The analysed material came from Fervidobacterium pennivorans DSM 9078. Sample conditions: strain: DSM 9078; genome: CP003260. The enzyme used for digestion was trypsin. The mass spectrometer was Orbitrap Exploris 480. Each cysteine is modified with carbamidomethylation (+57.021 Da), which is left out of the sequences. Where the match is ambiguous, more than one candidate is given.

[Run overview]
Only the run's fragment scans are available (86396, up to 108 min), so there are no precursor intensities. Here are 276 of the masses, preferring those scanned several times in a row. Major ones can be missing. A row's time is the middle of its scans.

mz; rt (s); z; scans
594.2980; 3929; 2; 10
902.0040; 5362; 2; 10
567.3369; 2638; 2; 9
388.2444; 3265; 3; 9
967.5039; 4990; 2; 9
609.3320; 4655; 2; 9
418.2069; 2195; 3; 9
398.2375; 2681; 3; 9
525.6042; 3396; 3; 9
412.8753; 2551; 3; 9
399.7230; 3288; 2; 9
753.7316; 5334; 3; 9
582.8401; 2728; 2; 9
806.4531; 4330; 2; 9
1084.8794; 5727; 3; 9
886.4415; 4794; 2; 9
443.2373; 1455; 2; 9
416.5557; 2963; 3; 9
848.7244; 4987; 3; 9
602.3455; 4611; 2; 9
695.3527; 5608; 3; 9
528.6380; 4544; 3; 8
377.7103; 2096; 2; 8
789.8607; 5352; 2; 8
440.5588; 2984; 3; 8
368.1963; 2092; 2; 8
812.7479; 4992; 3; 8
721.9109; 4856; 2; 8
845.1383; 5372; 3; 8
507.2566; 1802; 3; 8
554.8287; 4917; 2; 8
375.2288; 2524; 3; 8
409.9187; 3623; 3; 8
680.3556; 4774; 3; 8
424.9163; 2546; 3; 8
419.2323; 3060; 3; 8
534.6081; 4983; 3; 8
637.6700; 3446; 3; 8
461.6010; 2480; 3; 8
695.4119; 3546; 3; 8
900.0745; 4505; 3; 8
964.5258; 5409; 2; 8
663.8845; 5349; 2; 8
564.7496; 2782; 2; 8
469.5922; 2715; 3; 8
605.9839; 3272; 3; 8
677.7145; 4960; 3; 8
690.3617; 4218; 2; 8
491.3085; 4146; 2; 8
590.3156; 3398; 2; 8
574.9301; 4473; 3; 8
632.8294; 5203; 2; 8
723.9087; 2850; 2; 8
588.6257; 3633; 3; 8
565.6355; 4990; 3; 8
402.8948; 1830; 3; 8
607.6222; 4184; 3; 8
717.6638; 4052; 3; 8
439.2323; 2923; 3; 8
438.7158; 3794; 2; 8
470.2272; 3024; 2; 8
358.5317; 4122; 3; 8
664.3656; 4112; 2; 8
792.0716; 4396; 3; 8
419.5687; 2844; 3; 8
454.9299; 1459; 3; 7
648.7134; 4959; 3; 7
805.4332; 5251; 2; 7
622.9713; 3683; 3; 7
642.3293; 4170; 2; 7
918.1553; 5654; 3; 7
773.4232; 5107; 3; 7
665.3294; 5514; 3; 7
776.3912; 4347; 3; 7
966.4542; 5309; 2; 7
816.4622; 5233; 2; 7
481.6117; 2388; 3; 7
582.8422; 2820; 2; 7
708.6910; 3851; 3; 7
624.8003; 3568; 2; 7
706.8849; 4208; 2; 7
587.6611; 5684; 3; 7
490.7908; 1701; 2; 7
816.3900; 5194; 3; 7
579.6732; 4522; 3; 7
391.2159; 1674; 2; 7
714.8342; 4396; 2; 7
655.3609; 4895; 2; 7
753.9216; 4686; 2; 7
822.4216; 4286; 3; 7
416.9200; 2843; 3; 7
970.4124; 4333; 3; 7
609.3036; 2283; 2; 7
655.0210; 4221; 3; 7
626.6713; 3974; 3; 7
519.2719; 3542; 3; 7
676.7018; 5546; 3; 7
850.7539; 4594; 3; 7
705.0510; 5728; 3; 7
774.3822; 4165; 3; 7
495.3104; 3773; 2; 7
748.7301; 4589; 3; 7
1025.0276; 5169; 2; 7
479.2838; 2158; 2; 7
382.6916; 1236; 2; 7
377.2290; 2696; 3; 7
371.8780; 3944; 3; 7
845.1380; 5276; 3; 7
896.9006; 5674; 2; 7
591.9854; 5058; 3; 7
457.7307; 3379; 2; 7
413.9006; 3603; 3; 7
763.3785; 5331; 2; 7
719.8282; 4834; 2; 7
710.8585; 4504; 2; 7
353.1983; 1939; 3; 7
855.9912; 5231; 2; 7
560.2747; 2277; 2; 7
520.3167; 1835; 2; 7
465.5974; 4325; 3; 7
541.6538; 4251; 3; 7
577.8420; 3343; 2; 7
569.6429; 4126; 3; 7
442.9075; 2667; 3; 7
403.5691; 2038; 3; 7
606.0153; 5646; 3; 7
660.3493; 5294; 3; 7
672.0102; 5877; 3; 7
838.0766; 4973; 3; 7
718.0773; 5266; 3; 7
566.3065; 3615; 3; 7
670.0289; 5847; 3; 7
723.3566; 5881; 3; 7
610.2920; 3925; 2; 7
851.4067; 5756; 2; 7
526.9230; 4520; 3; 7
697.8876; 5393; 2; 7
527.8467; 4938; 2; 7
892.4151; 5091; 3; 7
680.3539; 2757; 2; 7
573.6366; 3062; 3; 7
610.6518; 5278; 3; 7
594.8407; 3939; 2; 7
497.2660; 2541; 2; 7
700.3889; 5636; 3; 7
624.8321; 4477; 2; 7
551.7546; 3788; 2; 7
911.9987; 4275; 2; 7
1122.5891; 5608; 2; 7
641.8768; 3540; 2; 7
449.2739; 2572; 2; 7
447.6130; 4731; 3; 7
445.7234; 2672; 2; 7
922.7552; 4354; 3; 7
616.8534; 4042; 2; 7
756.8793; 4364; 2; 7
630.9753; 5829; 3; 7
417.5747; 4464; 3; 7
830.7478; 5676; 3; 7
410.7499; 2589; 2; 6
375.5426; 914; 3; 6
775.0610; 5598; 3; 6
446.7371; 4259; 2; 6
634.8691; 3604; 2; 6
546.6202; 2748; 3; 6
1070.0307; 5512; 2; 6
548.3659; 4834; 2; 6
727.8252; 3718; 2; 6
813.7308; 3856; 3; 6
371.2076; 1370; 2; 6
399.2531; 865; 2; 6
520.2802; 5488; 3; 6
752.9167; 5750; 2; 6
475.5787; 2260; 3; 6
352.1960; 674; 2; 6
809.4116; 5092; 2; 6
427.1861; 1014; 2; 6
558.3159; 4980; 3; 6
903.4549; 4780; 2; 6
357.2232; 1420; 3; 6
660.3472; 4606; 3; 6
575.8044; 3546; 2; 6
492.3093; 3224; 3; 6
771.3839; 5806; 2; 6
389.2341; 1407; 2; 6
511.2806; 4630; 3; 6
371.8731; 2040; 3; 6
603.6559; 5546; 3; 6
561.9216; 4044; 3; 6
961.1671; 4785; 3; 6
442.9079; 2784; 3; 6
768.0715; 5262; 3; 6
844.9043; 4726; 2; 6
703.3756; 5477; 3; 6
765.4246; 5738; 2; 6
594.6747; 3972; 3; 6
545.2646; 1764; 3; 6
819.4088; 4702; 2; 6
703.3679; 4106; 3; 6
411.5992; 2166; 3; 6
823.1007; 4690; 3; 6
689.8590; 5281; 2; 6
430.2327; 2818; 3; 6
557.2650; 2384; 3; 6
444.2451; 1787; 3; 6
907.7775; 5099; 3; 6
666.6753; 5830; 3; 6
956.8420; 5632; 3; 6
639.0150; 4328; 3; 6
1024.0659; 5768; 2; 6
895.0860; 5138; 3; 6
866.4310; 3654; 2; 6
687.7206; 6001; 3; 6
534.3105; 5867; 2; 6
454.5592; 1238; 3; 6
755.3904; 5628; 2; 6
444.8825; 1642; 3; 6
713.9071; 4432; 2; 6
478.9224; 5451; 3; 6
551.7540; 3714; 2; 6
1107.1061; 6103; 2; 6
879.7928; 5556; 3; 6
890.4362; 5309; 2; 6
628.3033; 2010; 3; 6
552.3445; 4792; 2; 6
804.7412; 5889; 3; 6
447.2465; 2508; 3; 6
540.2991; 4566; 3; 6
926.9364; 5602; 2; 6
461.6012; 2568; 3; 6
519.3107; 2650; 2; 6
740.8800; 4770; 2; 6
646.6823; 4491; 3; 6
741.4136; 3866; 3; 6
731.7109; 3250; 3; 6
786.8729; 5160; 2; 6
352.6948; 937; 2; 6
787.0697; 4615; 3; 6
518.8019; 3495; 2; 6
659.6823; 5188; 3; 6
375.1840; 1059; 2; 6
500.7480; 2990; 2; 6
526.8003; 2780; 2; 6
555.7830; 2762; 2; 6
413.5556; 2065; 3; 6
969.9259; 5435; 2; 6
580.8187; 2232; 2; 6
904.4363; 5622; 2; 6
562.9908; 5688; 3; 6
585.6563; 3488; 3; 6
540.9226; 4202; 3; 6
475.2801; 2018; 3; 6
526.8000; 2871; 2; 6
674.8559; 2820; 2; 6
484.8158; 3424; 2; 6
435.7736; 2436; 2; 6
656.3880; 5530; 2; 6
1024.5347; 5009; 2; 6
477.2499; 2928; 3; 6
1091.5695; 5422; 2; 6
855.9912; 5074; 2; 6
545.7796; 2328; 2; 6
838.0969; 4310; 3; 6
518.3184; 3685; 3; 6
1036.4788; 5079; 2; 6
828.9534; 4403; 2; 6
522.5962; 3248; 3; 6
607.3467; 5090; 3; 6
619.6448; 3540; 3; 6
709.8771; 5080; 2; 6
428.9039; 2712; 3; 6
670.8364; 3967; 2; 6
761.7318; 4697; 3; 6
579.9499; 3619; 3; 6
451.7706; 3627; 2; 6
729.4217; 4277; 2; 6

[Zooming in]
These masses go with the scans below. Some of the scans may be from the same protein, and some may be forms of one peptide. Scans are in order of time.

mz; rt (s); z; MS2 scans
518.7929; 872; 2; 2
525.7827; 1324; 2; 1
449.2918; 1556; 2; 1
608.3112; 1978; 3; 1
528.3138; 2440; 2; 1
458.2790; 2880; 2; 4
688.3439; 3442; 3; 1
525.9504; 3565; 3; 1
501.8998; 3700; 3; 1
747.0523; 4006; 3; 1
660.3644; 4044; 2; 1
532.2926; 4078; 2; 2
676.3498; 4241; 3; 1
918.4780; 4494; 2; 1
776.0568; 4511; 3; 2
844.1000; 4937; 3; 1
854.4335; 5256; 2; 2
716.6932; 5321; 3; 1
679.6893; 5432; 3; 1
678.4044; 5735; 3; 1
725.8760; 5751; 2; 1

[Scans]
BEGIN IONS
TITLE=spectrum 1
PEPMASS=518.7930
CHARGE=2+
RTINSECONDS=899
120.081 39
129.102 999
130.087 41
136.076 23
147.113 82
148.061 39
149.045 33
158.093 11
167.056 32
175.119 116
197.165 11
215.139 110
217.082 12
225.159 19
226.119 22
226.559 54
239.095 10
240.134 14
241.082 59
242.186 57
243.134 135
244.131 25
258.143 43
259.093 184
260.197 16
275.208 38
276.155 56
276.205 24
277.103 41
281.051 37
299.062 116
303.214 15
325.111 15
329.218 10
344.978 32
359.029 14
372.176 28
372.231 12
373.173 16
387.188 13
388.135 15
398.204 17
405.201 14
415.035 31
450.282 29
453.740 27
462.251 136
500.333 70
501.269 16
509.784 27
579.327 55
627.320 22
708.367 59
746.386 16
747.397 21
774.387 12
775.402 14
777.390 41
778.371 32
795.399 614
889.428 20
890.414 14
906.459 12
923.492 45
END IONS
Hits:
  LKSEEFKR: 99%
Source protein: Response regulator containing a CheY-like receiver domain and an HD-GYP domain (Ferpe_1882, H9UEI8)
Peak annotations: 120.081 (Imm-F), 158.093 (y1-NH3), 175.119 (y1), 225.159 (b2-NH3), 242.186 (b2), 303.214 (y2), 329.218 (b3), 398.204 (y6²⁺), 450.282 (y3), 453.740 (y7-NH3²⁺), 462.251 (y7²⁺), 509.784 (prec-H2O²⁺), 579.327 (y4), 708.367 (y5), 777.390 (y6-H2O), 778.371 (y6-NH3), 795.399 (y6), 923.492 (y7)

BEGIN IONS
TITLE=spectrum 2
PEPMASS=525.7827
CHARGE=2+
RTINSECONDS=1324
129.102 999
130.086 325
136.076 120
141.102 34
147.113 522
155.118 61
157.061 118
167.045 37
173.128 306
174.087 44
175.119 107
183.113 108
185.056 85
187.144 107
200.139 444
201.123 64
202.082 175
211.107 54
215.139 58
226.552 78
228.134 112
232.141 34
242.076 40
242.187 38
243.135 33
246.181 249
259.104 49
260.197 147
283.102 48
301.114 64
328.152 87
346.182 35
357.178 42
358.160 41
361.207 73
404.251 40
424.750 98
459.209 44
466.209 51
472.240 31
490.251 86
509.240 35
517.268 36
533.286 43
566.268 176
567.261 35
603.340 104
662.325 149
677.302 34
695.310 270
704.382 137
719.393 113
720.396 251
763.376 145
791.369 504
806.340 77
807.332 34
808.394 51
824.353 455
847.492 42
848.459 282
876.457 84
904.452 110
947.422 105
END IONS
Hits:
  NRVYEELK: 95%
Source protein: PLP-dependent enzyme possibly involved in cell wall biogenesis (Ferpe_1104, H9UCG5)
Peak annotations: 129.102 (y1-H2O), 130.086 (y1-NH3), 136.076 (Imm-Y), 147.113 (y1), 242.187 (y2-H2O), 260.197 (y2), 517.268 (prec-NH3²⁺), 533.286 (b4), 662.325 (b5), 763.376 (a6), 791.369 (b6), 876.457 (a7), 904.452 (b7)
Probable second peptide in the scan: SNGSTLEDVK, 2+, precursor 525.26. Ions: 202.082 (b2), 246.181 (y2), 259.104 (b3), 361.207 (y3), 490.251 (y4), 704.382 (y6)

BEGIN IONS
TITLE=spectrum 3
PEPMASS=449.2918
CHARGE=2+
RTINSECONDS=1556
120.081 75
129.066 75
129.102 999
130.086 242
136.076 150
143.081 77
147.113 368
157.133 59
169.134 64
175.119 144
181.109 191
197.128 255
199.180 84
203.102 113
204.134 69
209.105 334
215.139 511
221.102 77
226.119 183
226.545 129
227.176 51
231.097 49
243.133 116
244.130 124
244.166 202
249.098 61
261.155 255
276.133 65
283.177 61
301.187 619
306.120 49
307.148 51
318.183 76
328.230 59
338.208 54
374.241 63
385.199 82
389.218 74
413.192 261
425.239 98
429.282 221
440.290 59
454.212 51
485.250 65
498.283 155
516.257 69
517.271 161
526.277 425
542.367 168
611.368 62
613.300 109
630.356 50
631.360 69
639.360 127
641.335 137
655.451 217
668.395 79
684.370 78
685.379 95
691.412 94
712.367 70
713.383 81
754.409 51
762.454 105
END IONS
Hits:
  EILLKPGK: 99%
Source protein: Response regulator containing a CheY-like receiver domain and an HD-GYP domain (Ferpe_1882, H9UEI8)
Peak annotations: 129.102 (y1-H2O), 130.086 (y1-NH3), 147.113 (y1), 204.134 (y2), 215.139 (a2), 243.133 (b2), 283.177 (y3-H2O), 301.187 (y3), 328.230 (y6²⁺), 338.208 (b3-H2O), 429.282 (y4), 440.290 (prec-H2O²⁺), 542.367 (y5), 655.451 (y6)
Probable second peptide in the scan: HAGFIINK, 2+, precursor 450.26. Ions: 209.105 (b2), 261.155 (y2), 374.241 (y3), 413.192 (b4), 526.277 (b5), 639.360 (b6), 691.412 (y6), 762.454 (y7)

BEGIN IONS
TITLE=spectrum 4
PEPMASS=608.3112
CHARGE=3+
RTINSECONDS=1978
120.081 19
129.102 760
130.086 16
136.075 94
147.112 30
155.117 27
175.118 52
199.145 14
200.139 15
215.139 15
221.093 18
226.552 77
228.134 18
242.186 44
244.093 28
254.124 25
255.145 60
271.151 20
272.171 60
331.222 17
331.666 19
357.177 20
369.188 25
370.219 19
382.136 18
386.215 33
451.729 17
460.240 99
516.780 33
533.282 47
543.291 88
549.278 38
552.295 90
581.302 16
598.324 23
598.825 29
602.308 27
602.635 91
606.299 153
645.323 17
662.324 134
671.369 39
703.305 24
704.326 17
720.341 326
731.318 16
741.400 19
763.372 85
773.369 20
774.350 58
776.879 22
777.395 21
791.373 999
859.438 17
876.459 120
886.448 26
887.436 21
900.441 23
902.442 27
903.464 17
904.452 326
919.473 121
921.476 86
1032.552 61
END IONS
Relative to scan 2, the neutral mass is about 772.36 Da heavier. The peaks in common include that scan's b4, b5, b6 and b7. Moved by the same mass: scan 2's y1 to 919.473 (y8 here).
Hits:
  NRVYEELKANGYNPR: 99%
Source protein: PLP-dependent enzyme possibly involved in cell wall biogenesis (Ferpe_1104, H9UCG5)
Peak annotations: 136.075 (Imm-Y), 175.118 (y1), 200.139 (KA internal), 221.093 (GY internal), 242.186 (LK internal), 254.124 (b2-NH3), 255.145 (y2-NH3), 271.151 (b2), 272.171 (y2), 331.666 (b5²⁺), 369.188 (y3-NH3), 370.219 (b3), 386.215 (y3), 451.729 (y8-NH3²⁺), 460.240 (y8²⁺), 516.780 (b8²⁺), 533.282 (b4), 543.291 (b9-H2O²⁺), 549.278 (y4), 552.295 (b9²⁺), 581.302 (y10²⁺), 602.308 (prec-H2O³⁺), 602.635 (prec-NH3³⁺), 606.299 (y5), 662.324 (b5), 720.341 (y6), 763.372 (a6), 791.373 (b6), 876.459 (a7), 886.448 (b7-H2O), 902.442 (y8-NH3), 904.452 (b7), 919.473 (y8), 1032.552 (b8)

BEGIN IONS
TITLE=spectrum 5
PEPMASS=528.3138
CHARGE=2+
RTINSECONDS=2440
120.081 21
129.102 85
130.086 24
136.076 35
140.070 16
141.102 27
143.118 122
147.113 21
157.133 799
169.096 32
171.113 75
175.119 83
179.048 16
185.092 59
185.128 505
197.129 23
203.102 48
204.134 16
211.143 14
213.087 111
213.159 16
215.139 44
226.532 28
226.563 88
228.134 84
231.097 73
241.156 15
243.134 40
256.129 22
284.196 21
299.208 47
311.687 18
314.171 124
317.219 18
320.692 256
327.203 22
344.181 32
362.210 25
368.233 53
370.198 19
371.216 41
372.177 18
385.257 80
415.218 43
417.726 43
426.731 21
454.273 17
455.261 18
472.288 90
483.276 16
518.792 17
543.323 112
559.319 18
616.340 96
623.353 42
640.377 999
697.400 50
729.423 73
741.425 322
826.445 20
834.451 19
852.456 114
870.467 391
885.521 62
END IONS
Hits:
  AVGVIGGGQLGK: 90%
Source protein: N5-carboxyaminoimidazole ribonucleotide synthase (purK, H9UD54)
Peak annotations: 129.102 (y1-H2O), 130.086 (y1-NH3), 143.118 (a2), 147.113 (y1), 171.113 (b2), 204.134 (y2), 228.134 (b3), 299.208 (y3-H2O), 317.219 (y3), 327.203 (b4), 559.319 (y6), 616.340 (y7), 729.423 (y8), 885.521 (y10)
Probable second peptide in the scan: ALETPASPIR, 2+, precursor 527.80. Ions: 175.119 (y1), 185.128 (b2), 314.171 (b3), 385.257 (y3), 415.218 (b4), 472.288 (y4), 543.323 (y5), 640.377 (y6), 741.425 (y7), 870.467 (y8)

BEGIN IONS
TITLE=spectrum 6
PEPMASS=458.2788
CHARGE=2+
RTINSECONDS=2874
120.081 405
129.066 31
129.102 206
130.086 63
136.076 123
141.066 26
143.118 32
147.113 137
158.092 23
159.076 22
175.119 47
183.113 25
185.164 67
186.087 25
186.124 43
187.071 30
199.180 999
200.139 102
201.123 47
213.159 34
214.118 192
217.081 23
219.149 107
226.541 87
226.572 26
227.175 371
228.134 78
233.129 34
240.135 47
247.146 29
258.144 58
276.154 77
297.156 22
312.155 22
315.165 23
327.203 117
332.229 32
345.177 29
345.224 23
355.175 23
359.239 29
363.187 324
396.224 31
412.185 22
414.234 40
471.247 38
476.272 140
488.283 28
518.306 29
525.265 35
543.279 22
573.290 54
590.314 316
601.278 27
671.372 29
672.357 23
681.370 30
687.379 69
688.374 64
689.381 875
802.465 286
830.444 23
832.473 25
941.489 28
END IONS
Hits:
  LLVNISEK: 99%
Source protein: Response regulator containing a CheY-like receiver domain and an HD-GYP domain (Ferpe_1882, H9UEI8)
Peak annotations: 129.102 (y1-H2O), 130.086 (y1-NH3), 147.113 (y1), 183.113 (IS-H2O internal), 185.164 (LV-CO internal), 186.124 (VN-CO internal), 199.180 (a2), 200.139 (NI-CO internal), 201.123 (IS internal), 213.159 (LV internal), 214.118 (VN internal), 217.081 (SE internal), 227.175 (b2), 228.134 (NI internal), 258.144 (y2-H2O), 276.154 (y2), 297.156 (NIS-H2O internal), 315.165 (NIS internal), 327.203 (LVN internal), 345.177 (y3-H2O), 363.187 (y3), 414.234 (VNIS internal), 476.272 (y4), 573.290 (y5-NH3), 590.314 (y5), 671.372 (y6-H2O), 672.357 (y6-NH3), 689.381 (y6), 802.465 (y7)

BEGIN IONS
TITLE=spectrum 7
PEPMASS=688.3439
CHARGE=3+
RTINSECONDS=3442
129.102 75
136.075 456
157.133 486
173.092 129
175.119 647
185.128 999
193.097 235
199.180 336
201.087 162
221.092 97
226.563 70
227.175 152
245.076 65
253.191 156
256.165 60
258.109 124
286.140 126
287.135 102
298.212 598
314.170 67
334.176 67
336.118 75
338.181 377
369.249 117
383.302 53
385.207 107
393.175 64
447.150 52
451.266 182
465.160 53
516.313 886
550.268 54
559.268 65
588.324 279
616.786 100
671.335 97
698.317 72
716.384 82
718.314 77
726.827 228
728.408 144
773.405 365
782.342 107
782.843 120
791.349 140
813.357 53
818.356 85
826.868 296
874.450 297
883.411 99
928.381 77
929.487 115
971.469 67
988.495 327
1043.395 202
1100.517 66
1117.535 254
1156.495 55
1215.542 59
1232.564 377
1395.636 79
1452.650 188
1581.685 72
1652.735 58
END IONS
Hits:
  LAIIAEGYDENTGQHIYR: 99%
Source protein: Response regulator containing a CheY-like receiver domain and an HD-GYP domain (Ferpe_1882, H9UEI8)
Peak annotations: 136.075 (Imm-Y), 157.133 (a2), 173.092 (AE-CO internal), 175.119 (y1), 185.128 (b2), 199.180 (II-CO internal), 201.087 (AE internal), 227.175 (II internal), 245.076 (DE internal), 258.109 (AEG internal), 287.135 (TGQ internal), 298.212 (b3), 314.170 (IAE internal), 336.118 (GYD internal), 338.181 (y2), 369.249 (AIIA internal), 451.266 (y3), 465.160 (EGYD internal), 550.268 (y9-H2O²⁺), 559.268 (y9²⁺), 588.324 (y4), 616.786 (y10²⁺), 698.317 (y11²⁺), 716.384 (y5), 718.314 (y12-NH3²⁺), 726.827 (y12²⁺), 773.405 (y6), 782.342 (y13-H2O²⁺), 782.843 (y13-NH3²⁺), 791.349 (y13²⁺), 818.356 (y14-NH3²⁺), 826.868 (y14²⁺), 874.450 (y7), 883.411 (y15²⁺), 971.469 (y8-NH3), 988.495 (y8), 1100.517 (y9-NH3), 1117.535 (y9), 1215.542 (y10-NH3), 1232.564 (y10), 1395.636 (y11), 1452.650 (y12), 1581.685 (y13), 1652.735 (y14)
Probable second peptide in the scan: GYIDDMEQSYR, 2+, precursor 688.79. Ions: 221.092 (b2), 334.176 (b3), 813.357 (y6), 928.381 (y7), 1156.495 (y9)

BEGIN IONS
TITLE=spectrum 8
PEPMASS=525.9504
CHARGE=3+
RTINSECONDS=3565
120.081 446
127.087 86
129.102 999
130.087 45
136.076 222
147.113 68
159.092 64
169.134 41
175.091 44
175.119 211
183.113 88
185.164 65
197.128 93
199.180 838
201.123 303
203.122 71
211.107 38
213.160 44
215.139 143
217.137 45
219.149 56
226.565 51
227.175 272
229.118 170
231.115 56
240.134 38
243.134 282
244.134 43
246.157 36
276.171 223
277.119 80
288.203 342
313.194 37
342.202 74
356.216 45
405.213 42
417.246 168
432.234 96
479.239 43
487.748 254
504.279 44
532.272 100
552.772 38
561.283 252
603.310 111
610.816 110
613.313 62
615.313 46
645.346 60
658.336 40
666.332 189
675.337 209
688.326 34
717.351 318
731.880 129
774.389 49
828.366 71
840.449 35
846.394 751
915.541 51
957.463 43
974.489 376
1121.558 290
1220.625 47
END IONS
Hits:
  ILEVFKENADEIR: 99%
Source protein: Response regulator containing a CheY-like receiver domain and an HD-GYP domain (Ferpe_1882, H9UEI8)
Peak annotations: 120.081 (Imm-F), 175.119 (y1), 199.180 (a2), 201.123 (EV-CO internal), 211.107 (EV-H2O internal), 215.139 (LE-CO internal), 227.175 (b2), 229.118 (EV internal), 243.134 (LE internal), 276.171 (FK internal), 288.203 (y2), 342.202 (LEV internal), 356.216 (b3), 405.213 (FKE internal), 417.246 (y3), 479.239 (y8-NH3²⁺), 487.748 (y8²⁺), 504.279 (EVFK internal), 532.272 (y4), 552.772 (y9-NH3²⁺), 561.283 (y9²⁺), 603.310 (y5), 610.816 (y10²⁺), 666.332 (y11-H2O²⁺), 675.337 (y11²⁺), 717.351 (y6), 731.880 (y12²⁺), 846.394 (y7), 957.463 (y8-NH3), 974.489 (y8), 1121.558 (y9), 1220.625 (y10)

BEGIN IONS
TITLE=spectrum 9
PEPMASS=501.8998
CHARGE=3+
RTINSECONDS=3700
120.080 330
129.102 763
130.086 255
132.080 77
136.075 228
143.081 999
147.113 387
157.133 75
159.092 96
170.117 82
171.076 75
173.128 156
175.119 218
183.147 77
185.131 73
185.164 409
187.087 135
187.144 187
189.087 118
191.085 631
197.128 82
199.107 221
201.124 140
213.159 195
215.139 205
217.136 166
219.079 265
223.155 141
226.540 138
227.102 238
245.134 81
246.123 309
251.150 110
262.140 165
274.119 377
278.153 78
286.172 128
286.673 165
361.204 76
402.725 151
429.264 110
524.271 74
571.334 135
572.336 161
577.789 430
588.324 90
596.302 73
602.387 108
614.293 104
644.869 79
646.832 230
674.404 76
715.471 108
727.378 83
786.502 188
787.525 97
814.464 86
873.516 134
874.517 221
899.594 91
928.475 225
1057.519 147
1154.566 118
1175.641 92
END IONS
Hits:
  SMMPEFEKYVDK: 99%
Source protein: PLP-dependent enzyme possibly involved in cell wall biogenesis (Ferpe_1104, H9UCG5)
Peak annotations: 120.080 (Imm-F), 129.102 (y1-H2O), 130.086 (y1-NH3), 136.075 (Imm-Y), 147.113 (y1), 191.085 (a2), 219.079 (b2), 262.140 (y2), 361.204 (y3), 524.271 (y4), 577.789 (y9²⁺), 928.475 (y7), 1057.519 (y8), 1154.566 (y9)

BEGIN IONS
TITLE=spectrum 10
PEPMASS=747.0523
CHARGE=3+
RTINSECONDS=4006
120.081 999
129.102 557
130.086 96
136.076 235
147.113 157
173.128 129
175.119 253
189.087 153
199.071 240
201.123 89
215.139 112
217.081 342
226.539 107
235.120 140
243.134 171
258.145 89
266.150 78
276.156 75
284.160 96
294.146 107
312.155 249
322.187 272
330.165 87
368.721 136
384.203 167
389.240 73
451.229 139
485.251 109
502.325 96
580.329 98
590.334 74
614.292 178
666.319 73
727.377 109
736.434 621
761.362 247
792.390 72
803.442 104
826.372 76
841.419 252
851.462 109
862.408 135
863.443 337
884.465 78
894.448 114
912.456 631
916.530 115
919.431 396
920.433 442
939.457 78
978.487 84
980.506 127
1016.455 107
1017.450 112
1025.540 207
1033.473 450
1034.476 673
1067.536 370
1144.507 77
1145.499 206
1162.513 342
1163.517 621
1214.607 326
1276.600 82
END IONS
Hits:
  VFHTIEGGAIFSEDPHLIEK: 99%
Source protein: PLP-dependent enzyme possibly involved in cell wall biogenesis (Ferpe_1104, H9UCG5)
Peak annotations: 120.081 (Imm-F), 129.102 (y1-H2O), 130.086 (y1-NH3), 147.113 (y1), 258.145 (y2-H2O), 276.156 (y2), 368.721 (y6²⁺), 384.203 (b3), 389.240 (y3), 485.251 (b4), 502.325 (y4), 580.329 (b5-H2O), 590.334 (PHLIE internal), 727.377 (b6), 736.434 (y6), 841.419 (b8), 851.462 (y7), 884.465 (a9), 894.448 (b9-H2O), 912.456 (b9), 980.506 (y8), 1025.540 (b10), 1067.536 (y9), 1214.607 (y10)
Probable second peptide in the scan: ESIENGTFYEFR, 2+, precursor 746.34. Ions: 175.119 (y1), 217.081 (b2), 322.187 (y2), 330.165 (b3), 451.229 (y3), 614.292 (y4), 761.362 (y5), 862.408 (y6), 919.431 (y7), 1033.473 (y8), 1162.513 (y9)

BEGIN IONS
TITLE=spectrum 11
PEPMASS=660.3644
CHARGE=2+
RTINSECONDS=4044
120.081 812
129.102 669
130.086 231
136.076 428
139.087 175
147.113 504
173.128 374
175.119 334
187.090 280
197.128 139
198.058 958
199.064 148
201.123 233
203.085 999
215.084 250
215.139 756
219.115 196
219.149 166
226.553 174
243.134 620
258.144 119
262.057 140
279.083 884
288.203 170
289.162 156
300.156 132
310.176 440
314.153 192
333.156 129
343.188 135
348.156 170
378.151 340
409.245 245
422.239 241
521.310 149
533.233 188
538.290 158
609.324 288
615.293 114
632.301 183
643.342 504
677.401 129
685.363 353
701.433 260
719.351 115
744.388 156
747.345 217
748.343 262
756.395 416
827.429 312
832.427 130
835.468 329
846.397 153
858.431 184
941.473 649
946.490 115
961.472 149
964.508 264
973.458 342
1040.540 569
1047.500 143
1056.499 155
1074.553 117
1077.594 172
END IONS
Hits:
  ELLEGTGVVFQK: 99%
Source protein: PLP-dependent enzyme possibly involved in cell wall biogenesis (Ferpe_1104, H9UCG5)
Peak annotations: 120.081 (Imm-F), 129.102 (y1-H2O), 130.086 (y1-NH3), 147.113 (y1), 215.139 (a2), 243.134 (b2), 258.144 (y2-NH3), 300.156 (LEG internal), 422.239 (y3), 521.310 (y4), 677.401 (y6), 835.468 (y8), 946.490 (y9-H2O), 964.508 (y9), 1077.594 (y10)
Probable second peptide in the scan: M[Oxidation]MVNAFAEVYK, 2+, precursor 659.81. Ions: 279.083 (b2), 310.176 (y2), 378.151 (b3), 409.245 (y3), 538.290 (y4), 609.324 (y5), 756.395 (y6), 827.429 (y7), 941.473 (y8), 1040.540 (y9)

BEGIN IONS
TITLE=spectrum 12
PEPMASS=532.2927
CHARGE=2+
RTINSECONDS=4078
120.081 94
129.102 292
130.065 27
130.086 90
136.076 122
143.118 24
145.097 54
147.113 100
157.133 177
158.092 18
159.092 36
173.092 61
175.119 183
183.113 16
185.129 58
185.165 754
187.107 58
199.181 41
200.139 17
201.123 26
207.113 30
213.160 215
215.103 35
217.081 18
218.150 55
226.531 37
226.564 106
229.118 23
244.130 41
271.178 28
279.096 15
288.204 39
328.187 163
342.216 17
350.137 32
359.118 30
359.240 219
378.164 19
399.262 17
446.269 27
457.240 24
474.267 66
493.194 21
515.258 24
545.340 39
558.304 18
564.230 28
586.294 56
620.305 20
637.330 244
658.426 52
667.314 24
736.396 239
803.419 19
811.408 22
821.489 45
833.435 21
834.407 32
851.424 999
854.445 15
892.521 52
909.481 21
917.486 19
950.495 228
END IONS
Hits:
  IVDVYDALR: 99%
Source protein: Response regulator containing a CheY-like receiver domain and an HD-GYP domain (Ferpe_1882, H9UEI8)
Peak annotations: 136.076 (Imm-Y), 157.133 (AL-CO internal), 158.092 (y1-NH3), 175.119 (y1), 185.129 (AL internal), 185.165 (a2), 187.107 (VD-CO internal), 213.160 (b2), 215.103 (VD internal), 271.178 (y2-NH3), 279.096 (YD internal), 288.204 (y2), 328.187 (b3), 342.216 (y3-NH3), 350.137 (YDA internal), 359.240 (y3), 378.164 (DVY internal), 457.240 (y4-NH3), 474.267 (y4), 493.194 (DVYD internal), 620.305 (y5-NH3), 637.330 (y5), 736.396 (y6), 851.424 (y7), 950.495 (y8)

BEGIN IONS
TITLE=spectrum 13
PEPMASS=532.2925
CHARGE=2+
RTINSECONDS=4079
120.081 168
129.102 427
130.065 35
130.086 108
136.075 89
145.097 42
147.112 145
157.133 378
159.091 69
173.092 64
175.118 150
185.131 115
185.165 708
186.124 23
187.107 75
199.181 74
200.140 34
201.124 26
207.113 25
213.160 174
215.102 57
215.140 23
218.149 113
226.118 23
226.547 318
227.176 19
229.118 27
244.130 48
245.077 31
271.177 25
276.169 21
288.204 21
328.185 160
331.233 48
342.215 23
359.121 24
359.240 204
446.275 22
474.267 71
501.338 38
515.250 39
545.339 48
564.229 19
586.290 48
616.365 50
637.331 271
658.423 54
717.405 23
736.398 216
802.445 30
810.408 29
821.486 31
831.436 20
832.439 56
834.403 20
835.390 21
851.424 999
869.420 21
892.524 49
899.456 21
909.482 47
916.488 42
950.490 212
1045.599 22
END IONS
The same precursor as scan 12 and at about the same time. The peaks in common include scan 12's y1, y2, y3, y4, y5, y6, y7 and y8.
Hits:
  IVDVYDALR: 99%
Source protein: Response regulator containing a CheY-like receiver domain and an HD-GYP domain (Ferpe_1882, H9UEI8)
Peak annotations: 136.075 (Imm-Y), 175.118 (y1), 185.165 (a2), 187.107 (VD-CO internal), 213.160 (b2), 215.102 (VD internal), 271.177 (y2-NH3), 288.204 (y2), 328.185 (b3), 342.215 (y3-NH3), 359.240 (y3), 474.267 (y4), 637.331 (y5), 736.398 (y6), 834.403 (y7-NH3), 851.424 (y7), 950.490 (y8)

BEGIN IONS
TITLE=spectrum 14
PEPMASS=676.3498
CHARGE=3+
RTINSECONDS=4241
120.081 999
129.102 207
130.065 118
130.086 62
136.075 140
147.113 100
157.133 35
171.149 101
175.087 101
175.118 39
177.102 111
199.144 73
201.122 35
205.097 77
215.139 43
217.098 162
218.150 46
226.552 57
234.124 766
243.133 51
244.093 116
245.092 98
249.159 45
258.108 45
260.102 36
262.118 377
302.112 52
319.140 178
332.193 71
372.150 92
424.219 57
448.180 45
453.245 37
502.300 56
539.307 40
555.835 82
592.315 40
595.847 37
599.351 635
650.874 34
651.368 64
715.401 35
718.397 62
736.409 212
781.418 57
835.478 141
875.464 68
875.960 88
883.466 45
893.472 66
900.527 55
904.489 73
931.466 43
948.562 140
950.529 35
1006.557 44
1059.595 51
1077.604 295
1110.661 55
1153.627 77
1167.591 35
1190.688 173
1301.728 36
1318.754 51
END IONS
Hits:
  NFGFNEQIEIVHPGINAK: 99%
Source protein: PLP-dependent enzyme possibly involved in cell wall biogenesis (Ferpe_1104, H9UCG5)
Peak annotations: 120.081 (Imm-F), 129.102 (y1-H2O), 130.086 (y1-NH3), 147.113 (y1), 177.102 (FG-CO internal), 201.122 (y2-NH3), 205.097 (FG internal), 215.139 (IE-CO internal), 218.150 (y2), 234.124 (a2), 243.133 (IE internal), 244.093 (NE internal), 245.092 (b2-NH3), 258.108 (EQ internal), 262.118 (b2), 302.112 (b3-NH3), 319.140 (b3), 332.193 (y3), 372.150 (NEQ internal), 448.180 (GFNE internal), 453.245 (PGINA internal), 502.300 (y5), 539.307 (y10²⁺), 595.847 (y11²⁺), 599.351 (y6), 650.874 (y12-H2O²⁺), 651.368 (y12-NH3²⁺), 736.409 (y7), 781.418 (y14²⁺), 835.478 (y8), 883.466 (y16²⁺), 948.562 (y9), 1059.595 (y10-H2O), 1077.604 (y10), 1190.688 (y11), 1301.728 (y12-NH3), 1318.754 (y12)

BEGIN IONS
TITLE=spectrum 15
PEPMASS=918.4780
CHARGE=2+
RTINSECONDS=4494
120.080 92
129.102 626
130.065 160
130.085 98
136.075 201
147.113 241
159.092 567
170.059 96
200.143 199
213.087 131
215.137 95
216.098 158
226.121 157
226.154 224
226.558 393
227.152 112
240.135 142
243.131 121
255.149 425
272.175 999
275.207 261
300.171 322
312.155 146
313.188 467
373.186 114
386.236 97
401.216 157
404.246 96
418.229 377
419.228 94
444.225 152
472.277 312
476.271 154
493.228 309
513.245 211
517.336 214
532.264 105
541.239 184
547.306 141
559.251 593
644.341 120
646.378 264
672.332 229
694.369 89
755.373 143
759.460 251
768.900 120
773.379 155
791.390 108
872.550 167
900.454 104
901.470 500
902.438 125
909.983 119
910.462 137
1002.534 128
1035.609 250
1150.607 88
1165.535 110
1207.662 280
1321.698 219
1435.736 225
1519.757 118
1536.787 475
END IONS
Hits:
  WLTNNGDYLLELEKK: 99%
Source protein: PLP-dependent enzyme possibly involved in cell wall biogenesis (Ferpe_1104, H9UCG5)
Peak annotations: 129.102 (y1-H2O), 130.085 (y1-NH3), 136.075 (Imm-Y), 147.113 (y1), 159.092 (Imm-W), 215.137 (LT internal), 216.098 (TN internal), 272.175 (a2), 275.207 (y2), 300.171 (b2), 386.236 (y3-H2O), 401.216 (b3), 404.246 (y3), 517.336 (y4), 646.378 (y5), 759.460 (y6), 768.900 (y13²⁺), 872.550 (y7), 1035.609 (y8), 1207.662 (y10), 1321.698 (y11), 1435.736 (y12), 1519.757 (y13-NH3), 1536.787 (y13)

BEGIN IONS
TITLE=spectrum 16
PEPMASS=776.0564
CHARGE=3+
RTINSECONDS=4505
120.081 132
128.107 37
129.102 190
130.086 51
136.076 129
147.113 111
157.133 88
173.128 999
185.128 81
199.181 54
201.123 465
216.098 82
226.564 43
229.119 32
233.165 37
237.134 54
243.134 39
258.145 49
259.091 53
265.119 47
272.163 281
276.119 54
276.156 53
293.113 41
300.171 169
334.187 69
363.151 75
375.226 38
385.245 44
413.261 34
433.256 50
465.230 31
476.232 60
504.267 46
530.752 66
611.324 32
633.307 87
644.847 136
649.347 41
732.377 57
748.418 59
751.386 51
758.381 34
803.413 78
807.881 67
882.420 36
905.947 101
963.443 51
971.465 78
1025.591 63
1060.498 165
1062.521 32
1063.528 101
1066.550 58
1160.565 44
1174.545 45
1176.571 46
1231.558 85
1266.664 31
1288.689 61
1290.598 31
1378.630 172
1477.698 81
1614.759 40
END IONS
Hits:
  TVAIMPVHVFGNPCAVEEVEK: 99%
Source protein: PLP-dependent enzyme possibly involved in cell wall biogenesis (Ferpe_1104, H9UCG5)
Peak annotations: 120.081 (Imm-F), 129.102 (y1-H2O), 130.086 (y1-NH3), 147.113 (y1), 157.133 (AI-CO internal), 173.128 (a2), 185.128 (AI internal), 201.123 (b2), 229.119 (VE internal), 237.134 (VH internal), 258.145 (y2-H2O), 259.091 (EE internal), 272.163 (b3), 276.156 (y2), 334.187 (PVH internal), 375.226 (y3), 385.245 (b4), 433.256 (PVHV internal), 465.230 (MPVH internal), 504.267 (y4), 530.752 (y9²⁺), 633.307 (y5), 732.377 (y6), 803.413 (y7), 807.881 (y14²⁺), 905.947 (y16²⁺), 963.443 (y8), 971.465 (y17²⁺), 1060.498 (y9), 1063.528 (y19²⁺), 1174.545 (y10), 1231.558 (y11), 1266.664 (b12), 1378.630 (y12), 1477.698 (y13), 1614.759 (y14)

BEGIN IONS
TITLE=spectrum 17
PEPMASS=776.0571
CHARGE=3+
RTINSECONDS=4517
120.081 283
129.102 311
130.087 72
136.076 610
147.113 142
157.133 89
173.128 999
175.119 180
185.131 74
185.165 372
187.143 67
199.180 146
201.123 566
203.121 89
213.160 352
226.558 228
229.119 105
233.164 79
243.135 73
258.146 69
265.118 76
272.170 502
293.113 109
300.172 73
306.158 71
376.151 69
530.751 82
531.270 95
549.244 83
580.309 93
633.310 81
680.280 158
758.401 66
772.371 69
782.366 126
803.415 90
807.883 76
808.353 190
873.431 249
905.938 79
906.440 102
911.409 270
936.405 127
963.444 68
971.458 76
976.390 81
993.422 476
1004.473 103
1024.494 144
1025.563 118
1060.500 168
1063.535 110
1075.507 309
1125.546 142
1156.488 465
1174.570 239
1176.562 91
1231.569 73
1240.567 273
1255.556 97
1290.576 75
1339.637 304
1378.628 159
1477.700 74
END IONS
Same precursor as scan 16 and at about the same time. Recurring here: that scan's y9²⁺, y11, y12, y13, y14²⁺, y16²⁺, y17²⁺ and y19²⁺.
Hits:
  TVAIMPVHVFGNPCAVEEVEK: 99%
Source protein: PLP-dependent enzyme possibly involved in cell wall biogenesis (Ferpe_1104, H9UCG5)
Peak annotations: 120.081 (Imm-F), 129.102 (y1-H2O), 130.087 (y1-NH3), 147.113 (y1), 173.128 (a2), 201.123 (b2), 258.146 (y2-H2O), 530.751 (y9²⁺), 633.310 (y5), 803.415 (y7), 807.883 (y14²⁺), 905.938 (y16²⁺), 906.440 (y16²⁺ iso1), 963.444 (y8), 971.458 (y17²⁺), 1060.500 (y9), 1063.535 (y19²⁺), 1231.569 (y11), 1378.628 (y12), 1477.700 (y13)
Probable second peptide in the scan: VIVDTIESDLYER, 2+, precursor 776.40. Ions: 175.119 (y1), 213.160 (b2), 580.309 (y4), 782.366 (y6), 911.409 (y7), 1024.494 (y8), 1125.546 (y9), 1240.567 (y10), 1339.637 (y11)

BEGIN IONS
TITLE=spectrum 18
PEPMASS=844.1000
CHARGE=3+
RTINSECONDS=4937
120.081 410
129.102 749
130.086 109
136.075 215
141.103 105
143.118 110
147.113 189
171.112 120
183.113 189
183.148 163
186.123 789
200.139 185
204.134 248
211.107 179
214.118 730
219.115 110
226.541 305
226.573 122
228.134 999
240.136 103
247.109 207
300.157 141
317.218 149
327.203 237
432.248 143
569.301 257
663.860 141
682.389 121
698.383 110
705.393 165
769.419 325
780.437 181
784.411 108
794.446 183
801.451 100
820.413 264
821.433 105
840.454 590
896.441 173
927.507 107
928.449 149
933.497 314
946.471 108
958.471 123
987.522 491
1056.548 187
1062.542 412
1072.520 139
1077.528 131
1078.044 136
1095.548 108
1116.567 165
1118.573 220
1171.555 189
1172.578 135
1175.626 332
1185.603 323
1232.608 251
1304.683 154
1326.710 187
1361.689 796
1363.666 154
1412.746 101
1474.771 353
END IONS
Hits:
  LNLSEEKIEEINMFASLHDIGK: 99%
Source protein: Response regulator containing a CheY-like receiver domain and an HD-GYP domain (Ferpe_1882, H9UEI8)
Peak annotations: 120.081 (Imm-F), 129.102 (y1-H2O), 130.086 (y1-NH3), 147.113 (y1), 186.123 (y2-H2O), 200.139 (a2), 204.134 (y2), 211.107 (b2-NH3), 228.134 (b2), 317.218 (y3), 432.248 (y4), 569.301 (y5), 682.389 (y6), 769.419 (y7), 840.454 (y8), 927.507 (b8), 987.522 (y9), 1056.548 (b9), 1095.548 (y19²⁺), 1118.573 (y10), 1185.603 (b10), 1232.608 (y11), 1412.746 (b12)

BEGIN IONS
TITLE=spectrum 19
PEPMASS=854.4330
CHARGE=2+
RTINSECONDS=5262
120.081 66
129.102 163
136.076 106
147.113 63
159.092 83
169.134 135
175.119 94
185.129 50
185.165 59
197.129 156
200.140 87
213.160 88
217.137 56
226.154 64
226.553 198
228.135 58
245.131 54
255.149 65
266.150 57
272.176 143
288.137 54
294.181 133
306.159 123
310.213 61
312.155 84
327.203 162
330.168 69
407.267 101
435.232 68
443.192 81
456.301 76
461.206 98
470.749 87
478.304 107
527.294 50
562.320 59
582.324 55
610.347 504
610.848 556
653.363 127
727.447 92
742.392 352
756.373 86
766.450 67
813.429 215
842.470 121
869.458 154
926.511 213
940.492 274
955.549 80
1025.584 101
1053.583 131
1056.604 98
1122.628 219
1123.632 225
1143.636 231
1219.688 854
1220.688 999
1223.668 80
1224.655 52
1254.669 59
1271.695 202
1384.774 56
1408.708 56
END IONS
Hits:
  WLTNNGDYLLELEK: 60%
Source protein: PLP-dependent enzyme possibly involved in cell wall biogenesis (Ferpe_1104, H9UCG5), if the peptide is right
Peak annotations: 129.102 (y1-H2O), 136.076 (Imm-Y), 147.113 (y1), 159.092 (Imm-W), 272.176 (a2), 1408.708 (y12)
Probable second peptide in the scan: VGMPKENIALSTVPPVIAPLPEMR, 3+, precursor 853.81. Ions: 175.119 (y1), 288.137 (b3), 306.159 (y2), 742.392 (y6), 756.373 (b7), 813.429 (y7), 869.458 (b8), 926.511 (y8), 940.492 (b9), 1025.584 (y9), 1122.628 (y10), 1219.688 (y11)

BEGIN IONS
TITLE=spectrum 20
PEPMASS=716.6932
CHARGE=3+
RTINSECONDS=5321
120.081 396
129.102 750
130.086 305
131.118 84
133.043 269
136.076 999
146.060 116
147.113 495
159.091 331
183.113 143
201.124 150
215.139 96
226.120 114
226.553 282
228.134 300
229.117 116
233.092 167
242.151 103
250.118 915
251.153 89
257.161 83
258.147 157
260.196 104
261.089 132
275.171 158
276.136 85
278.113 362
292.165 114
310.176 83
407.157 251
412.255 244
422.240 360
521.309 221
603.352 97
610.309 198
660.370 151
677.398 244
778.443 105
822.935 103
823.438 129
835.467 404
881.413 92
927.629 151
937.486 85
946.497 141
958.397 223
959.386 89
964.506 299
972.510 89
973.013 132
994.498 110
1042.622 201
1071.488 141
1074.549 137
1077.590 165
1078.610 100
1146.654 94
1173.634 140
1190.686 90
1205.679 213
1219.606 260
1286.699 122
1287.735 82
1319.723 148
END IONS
Compared with scan 11, this peptide measures about 828.34 Da heavier. Shared peaks include that scan's y1, y3, y4, y6, y8, y9 and y10. Shifted by that mass: that scan's b2 to 1071.488 (b8 here).
Hits:
  NYEMYKELLEGTGVVFQK: 99%
Source protein: PLP-dependent enzyme possibly involved in cell wall biogenesis (Ferpe_1104, H9UCG5)
Peak annotations: 120.081 (Imm-F), 129.102 (y1-H2O), 130.086 (y1-NH3), 136.076 (Imm-Y), 147.113 (y1), 250.118 (a2), 257.161 (y2-H2O), 258.147 (y2-NH3), 261.089 (b2-NH3), 275.171 (y2), 276.136 (FQ internal), 278.113 (b2), 292.165 (YK internal), 407.157 (b3), 422.240 (y3), 521.309 (y4), 603.352 (y5-NH3), 660.370 (y12²⁺), 677.398 (y6), 778.443 (y7), 835.467 (y8), 946.497 (y9-H2O), 958.397 (b7), 964.506 (y9), 1071.488 (b8), 1077.590 (y10), 1190.686 (y11), 1319.723 (y12)

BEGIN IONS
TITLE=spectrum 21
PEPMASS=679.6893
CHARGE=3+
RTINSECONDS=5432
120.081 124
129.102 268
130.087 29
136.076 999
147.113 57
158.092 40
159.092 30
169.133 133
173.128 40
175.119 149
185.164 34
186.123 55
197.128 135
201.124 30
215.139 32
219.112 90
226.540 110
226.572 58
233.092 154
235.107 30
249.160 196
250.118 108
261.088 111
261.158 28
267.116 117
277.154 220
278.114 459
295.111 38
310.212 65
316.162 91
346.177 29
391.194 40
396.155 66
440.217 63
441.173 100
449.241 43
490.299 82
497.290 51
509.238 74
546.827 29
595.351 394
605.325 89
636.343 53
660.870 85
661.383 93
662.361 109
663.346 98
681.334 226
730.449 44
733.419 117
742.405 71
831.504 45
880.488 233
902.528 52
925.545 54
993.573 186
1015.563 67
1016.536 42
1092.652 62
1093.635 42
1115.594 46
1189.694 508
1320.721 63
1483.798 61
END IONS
Hits:
  YNYIYMPVLFKDTITR: 99%
Source protein: PLP-dependent enzyme possibly involved in cell wall biogenesis (Ferpe_1104, H9UCG5)
Peak annotations: 120.081 (Imm-F), 136.076 (Imm-Y), 158.092 (y1-NH3), 169.133 (PV-CO internal), 175.119 (y1), 186.123 (y3-H2O²⁺), 197.128 (PV internal), 215.139 (TI internal), 249.160 (YI-CO internal), 250.118 (a2), 261.088 (b2-NH3), 261.158 (LF internal), 267.116 (YM-CO internal), 277.154 (YI internal), 278.114 (b2), 295.111 (YM internal), 310.212 (PVL internal), 440.217 (YIY internal), 441.173 (b3), 490.299 (y4), 497.290 (y8²⁺), 546.827 (y9²⁺), 595.351 (y10²⁺), 605.325 (y5), 660.870 (y11²⁺), 733.419 (y6), 742.405 (y12²⁺), 880.488 (y7), 993.573 (y8), 1189.694 (y10), 1483.798 (y12)

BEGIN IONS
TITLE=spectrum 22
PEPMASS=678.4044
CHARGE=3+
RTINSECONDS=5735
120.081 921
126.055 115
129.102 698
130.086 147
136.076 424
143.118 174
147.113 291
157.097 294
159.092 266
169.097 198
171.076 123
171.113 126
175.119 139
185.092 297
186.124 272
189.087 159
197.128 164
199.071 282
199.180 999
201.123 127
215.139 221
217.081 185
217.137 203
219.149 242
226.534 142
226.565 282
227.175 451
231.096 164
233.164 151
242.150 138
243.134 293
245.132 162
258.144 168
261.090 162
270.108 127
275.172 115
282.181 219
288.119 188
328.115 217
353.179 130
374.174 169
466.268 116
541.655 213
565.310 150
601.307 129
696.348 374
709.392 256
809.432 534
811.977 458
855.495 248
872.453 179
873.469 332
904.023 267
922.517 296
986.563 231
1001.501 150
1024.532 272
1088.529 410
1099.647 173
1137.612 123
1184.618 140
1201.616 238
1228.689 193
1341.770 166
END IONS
Hits:
  ILPSPALLELLNDKLQQK: 99%
Source protein: N5-carboxyaminoimidazole ribonucleotide synthase (purK, H9UD54)
Peak annotations: 129.102 (y1-H2O), 130.086 (y1-NH3), 147.113 (y1), 199.180 (a2), 227.175 (b2), 258.144 (y2-NH3), 275.172 (y2), 282.181 (PAL internal), 353.179 (PSPA internal), 466.268 (PSPAL internal), 811.977 (y14²⁺), 855.495 (y15²⁺), 904.023 (y16²⁺), 986.563 (y8), 1099.647 (y9), 1228.689 (y10), 1341.770 (y11)
Probable second peptide in the scan: ATDFLLMATFAR, 2+, precursor 678.85. Ions: 175.119 (y1), 288.119 (b3), 565.310 (y5), 696.348 (y6), 809.432 (y7), 922.517 (y8), 1184.618 (y10)

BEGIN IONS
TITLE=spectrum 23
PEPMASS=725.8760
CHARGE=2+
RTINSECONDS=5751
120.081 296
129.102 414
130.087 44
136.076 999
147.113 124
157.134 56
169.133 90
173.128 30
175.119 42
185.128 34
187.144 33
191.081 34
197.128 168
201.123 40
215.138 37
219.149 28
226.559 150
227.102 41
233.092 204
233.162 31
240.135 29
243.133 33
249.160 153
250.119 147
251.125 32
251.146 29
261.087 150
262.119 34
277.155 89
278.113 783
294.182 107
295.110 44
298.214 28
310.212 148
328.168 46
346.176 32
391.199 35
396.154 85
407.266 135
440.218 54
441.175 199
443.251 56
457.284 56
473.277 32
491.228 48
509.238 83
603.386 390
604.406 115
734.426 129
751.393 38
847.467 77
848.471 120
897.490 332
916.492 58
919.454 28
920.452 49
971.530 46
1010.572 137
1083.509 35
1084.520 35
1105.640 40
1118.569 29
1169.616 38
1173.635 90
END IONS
Compared with scan 21, the neutral mass is about 586.31 Da lighter. Shared peaks include that scan's b2 and b3. Shifted by that mass: that scan's y6 to 147.113 (y1 here), y7 to 294.182 (y2 here), y8 to 407.266 (y3 here), y10 to 603.386 (y5 here), y12 to 897.490 (y7 here).
Hits:
  YNYIYMPVLFK: 99%
Source protein: PLP-dependent enzyme possibly involved in cell wall biogenesis (Ferpe_1104, H9UCG5)
Peak annotations: 120.081 (Imm-F), 129.102 (y1-H2O), 130.087 (y1-NH3), 136.076 (Imm-Y), 147.113 (y1), 169.133 (PV-CO internal), 197.128 (PV internal), 250.119 (a2), 261.087 (b2-NH3), 277.155 (y2-NH3), 278.113 (b2), 294.182 (y2), 295.110 (YM internal), 310.212 (PVL internal), 328.168 (MPV internal), 391.199 (NYI internal), 407.266 (y3), 440.218 (YIY internal), 441.175 (b3), 457.284 (PVLF internal), 491.228 (YMPV internal), 603.386 (y5), 734.426 (y6), 897.490 (y7), 1010.572 (y8), 1173.635 (y9)

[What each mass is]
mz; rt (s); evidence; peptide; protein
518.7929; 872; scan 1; LKSEEFKR; Response regulator containing a CheY-like receiver domain and an HD-GYP domain (H9UEI8)
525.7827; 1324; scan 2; NRVYEELK; PLP-dependent enzyme possibly involved in cell wall biogenesis (H9UCG5)
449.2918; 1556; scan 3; EILLKPGK; Response regulator containing a CheY-like receiver domain and an HD-GYP domain (H9UEI8)
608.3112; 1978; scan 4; NRVYEELKANGYNPR; PLP-dependent enzyme possibly involved in cell wall biogenesis (H9UCG5)
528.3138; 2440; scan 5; AVGVIGGGQLGK; purK
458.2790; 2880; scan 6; LLVNISEK; Response regulator containing a CheY-like receiver domain and an HD-GYP domain (H9UEI8)
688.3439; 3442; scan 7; LAIIAEGYDENTGQHIYR; Response regulator containing a CheY-like receiver domain and an HD-GYP domain (H9UEI8)
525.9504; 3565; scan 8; ILEVFKENADEIR; Response regulator containing a CheY-like receiver domain and an HD-GYP domain (H9UEI8)
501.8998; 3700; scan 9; SMMPEFEKYVDK; PLP-dependent enzyme possibly involved in cell wall biogenesis (H9UCG5)
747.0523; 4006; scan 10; VFHTIEGGAIFSEDPHLIEK; PLP-dependent enzyme possibly involved in cell wall biogenesis (H9UCG5)
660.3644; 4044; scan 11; ELLEGTGVVFQK; PLP-dependent enzyme possibly involved in cell wall biogenesis (H9UCG5)
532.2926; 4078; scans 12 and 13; IVDVYDALR; Response regulator containing a CheY-like receiver domain and an HD-GYP domain (H9UEI8)
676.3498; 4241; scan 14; NFGFNEQIEIVHPGINAK; PLP-dependent enzyme possibly involved in cell wall biogenesis (H9UCG5)
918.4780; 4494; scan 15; WLTNNGDYLLELEKK; PLP-dependent enzyme possibly involved in cell wall biogenesis (H9UCG5)
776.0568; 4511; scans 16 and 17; TVAIMPVHVFGNPCAVEEVEK; PLP-dependent enzyme possibly involved in cell wall biogenesis (H9UCG5)
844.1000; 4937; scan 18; LNLSEEKIEEINMFASLHDIGK; Response regulator containing a CheY-like receiver domain and an HD-GYP domain (H9UEI8)
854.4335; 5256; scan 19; WLTNNGDYLLELEK (uncertain); PLP-dependent enzyme possibly involved in cell wall biogenesis (H9UCG5), if the peptide is right
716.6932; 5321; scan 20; NYEMYKELLEGTGVVFQK; PLP-dependent enzyme possibly involved in cell wall biogenesis (H9UCG5)
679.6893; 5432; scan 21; YNYIYMPVLFKDTITR; PLP-dependent enzyme possibly involved in cell wall biogenesis (H9UCG5)
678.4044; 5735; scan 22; ILPSPALLELLNDKLQQK; purK
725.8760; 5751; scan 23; YNYIYMPVLFK; PLP-dependent enzyme possibly involved in cell wall biogenesis (H9UCG5)

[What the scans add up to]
- Scans 1, 3, 6, 7, 8, 12, 13 and 18: 7 peptides of Response regulator containing a CheY-like receiver domain and an HD-GYP domain (Ferpe_1882, H9UEI8). These scans cover residues 373-406, 418-439, 445-452, 514-522 and 556-568 of its 588 residues.
- Scans 2, 4, 9, 10, 11, 14, 15, 16, 17, 20, 21 and 23: 11 peptides of PLP-dependent enzyme possibly involved in cell wall biogenesis (Ferpe_1104, H9UCG5). These scans cover residues 7-18, 27-41, 121-141, 183-202, 208-225, 251-268 and 276-306 of its 360 residues. Scan 19 may belong here too.
- Scans 5 and 22: 2 peptides of N5-carboxyaminoimidazole ribonucleotide synthase (purK, H9UD54). These scans cover residues 16-27 and 101-118 of its 400 residues.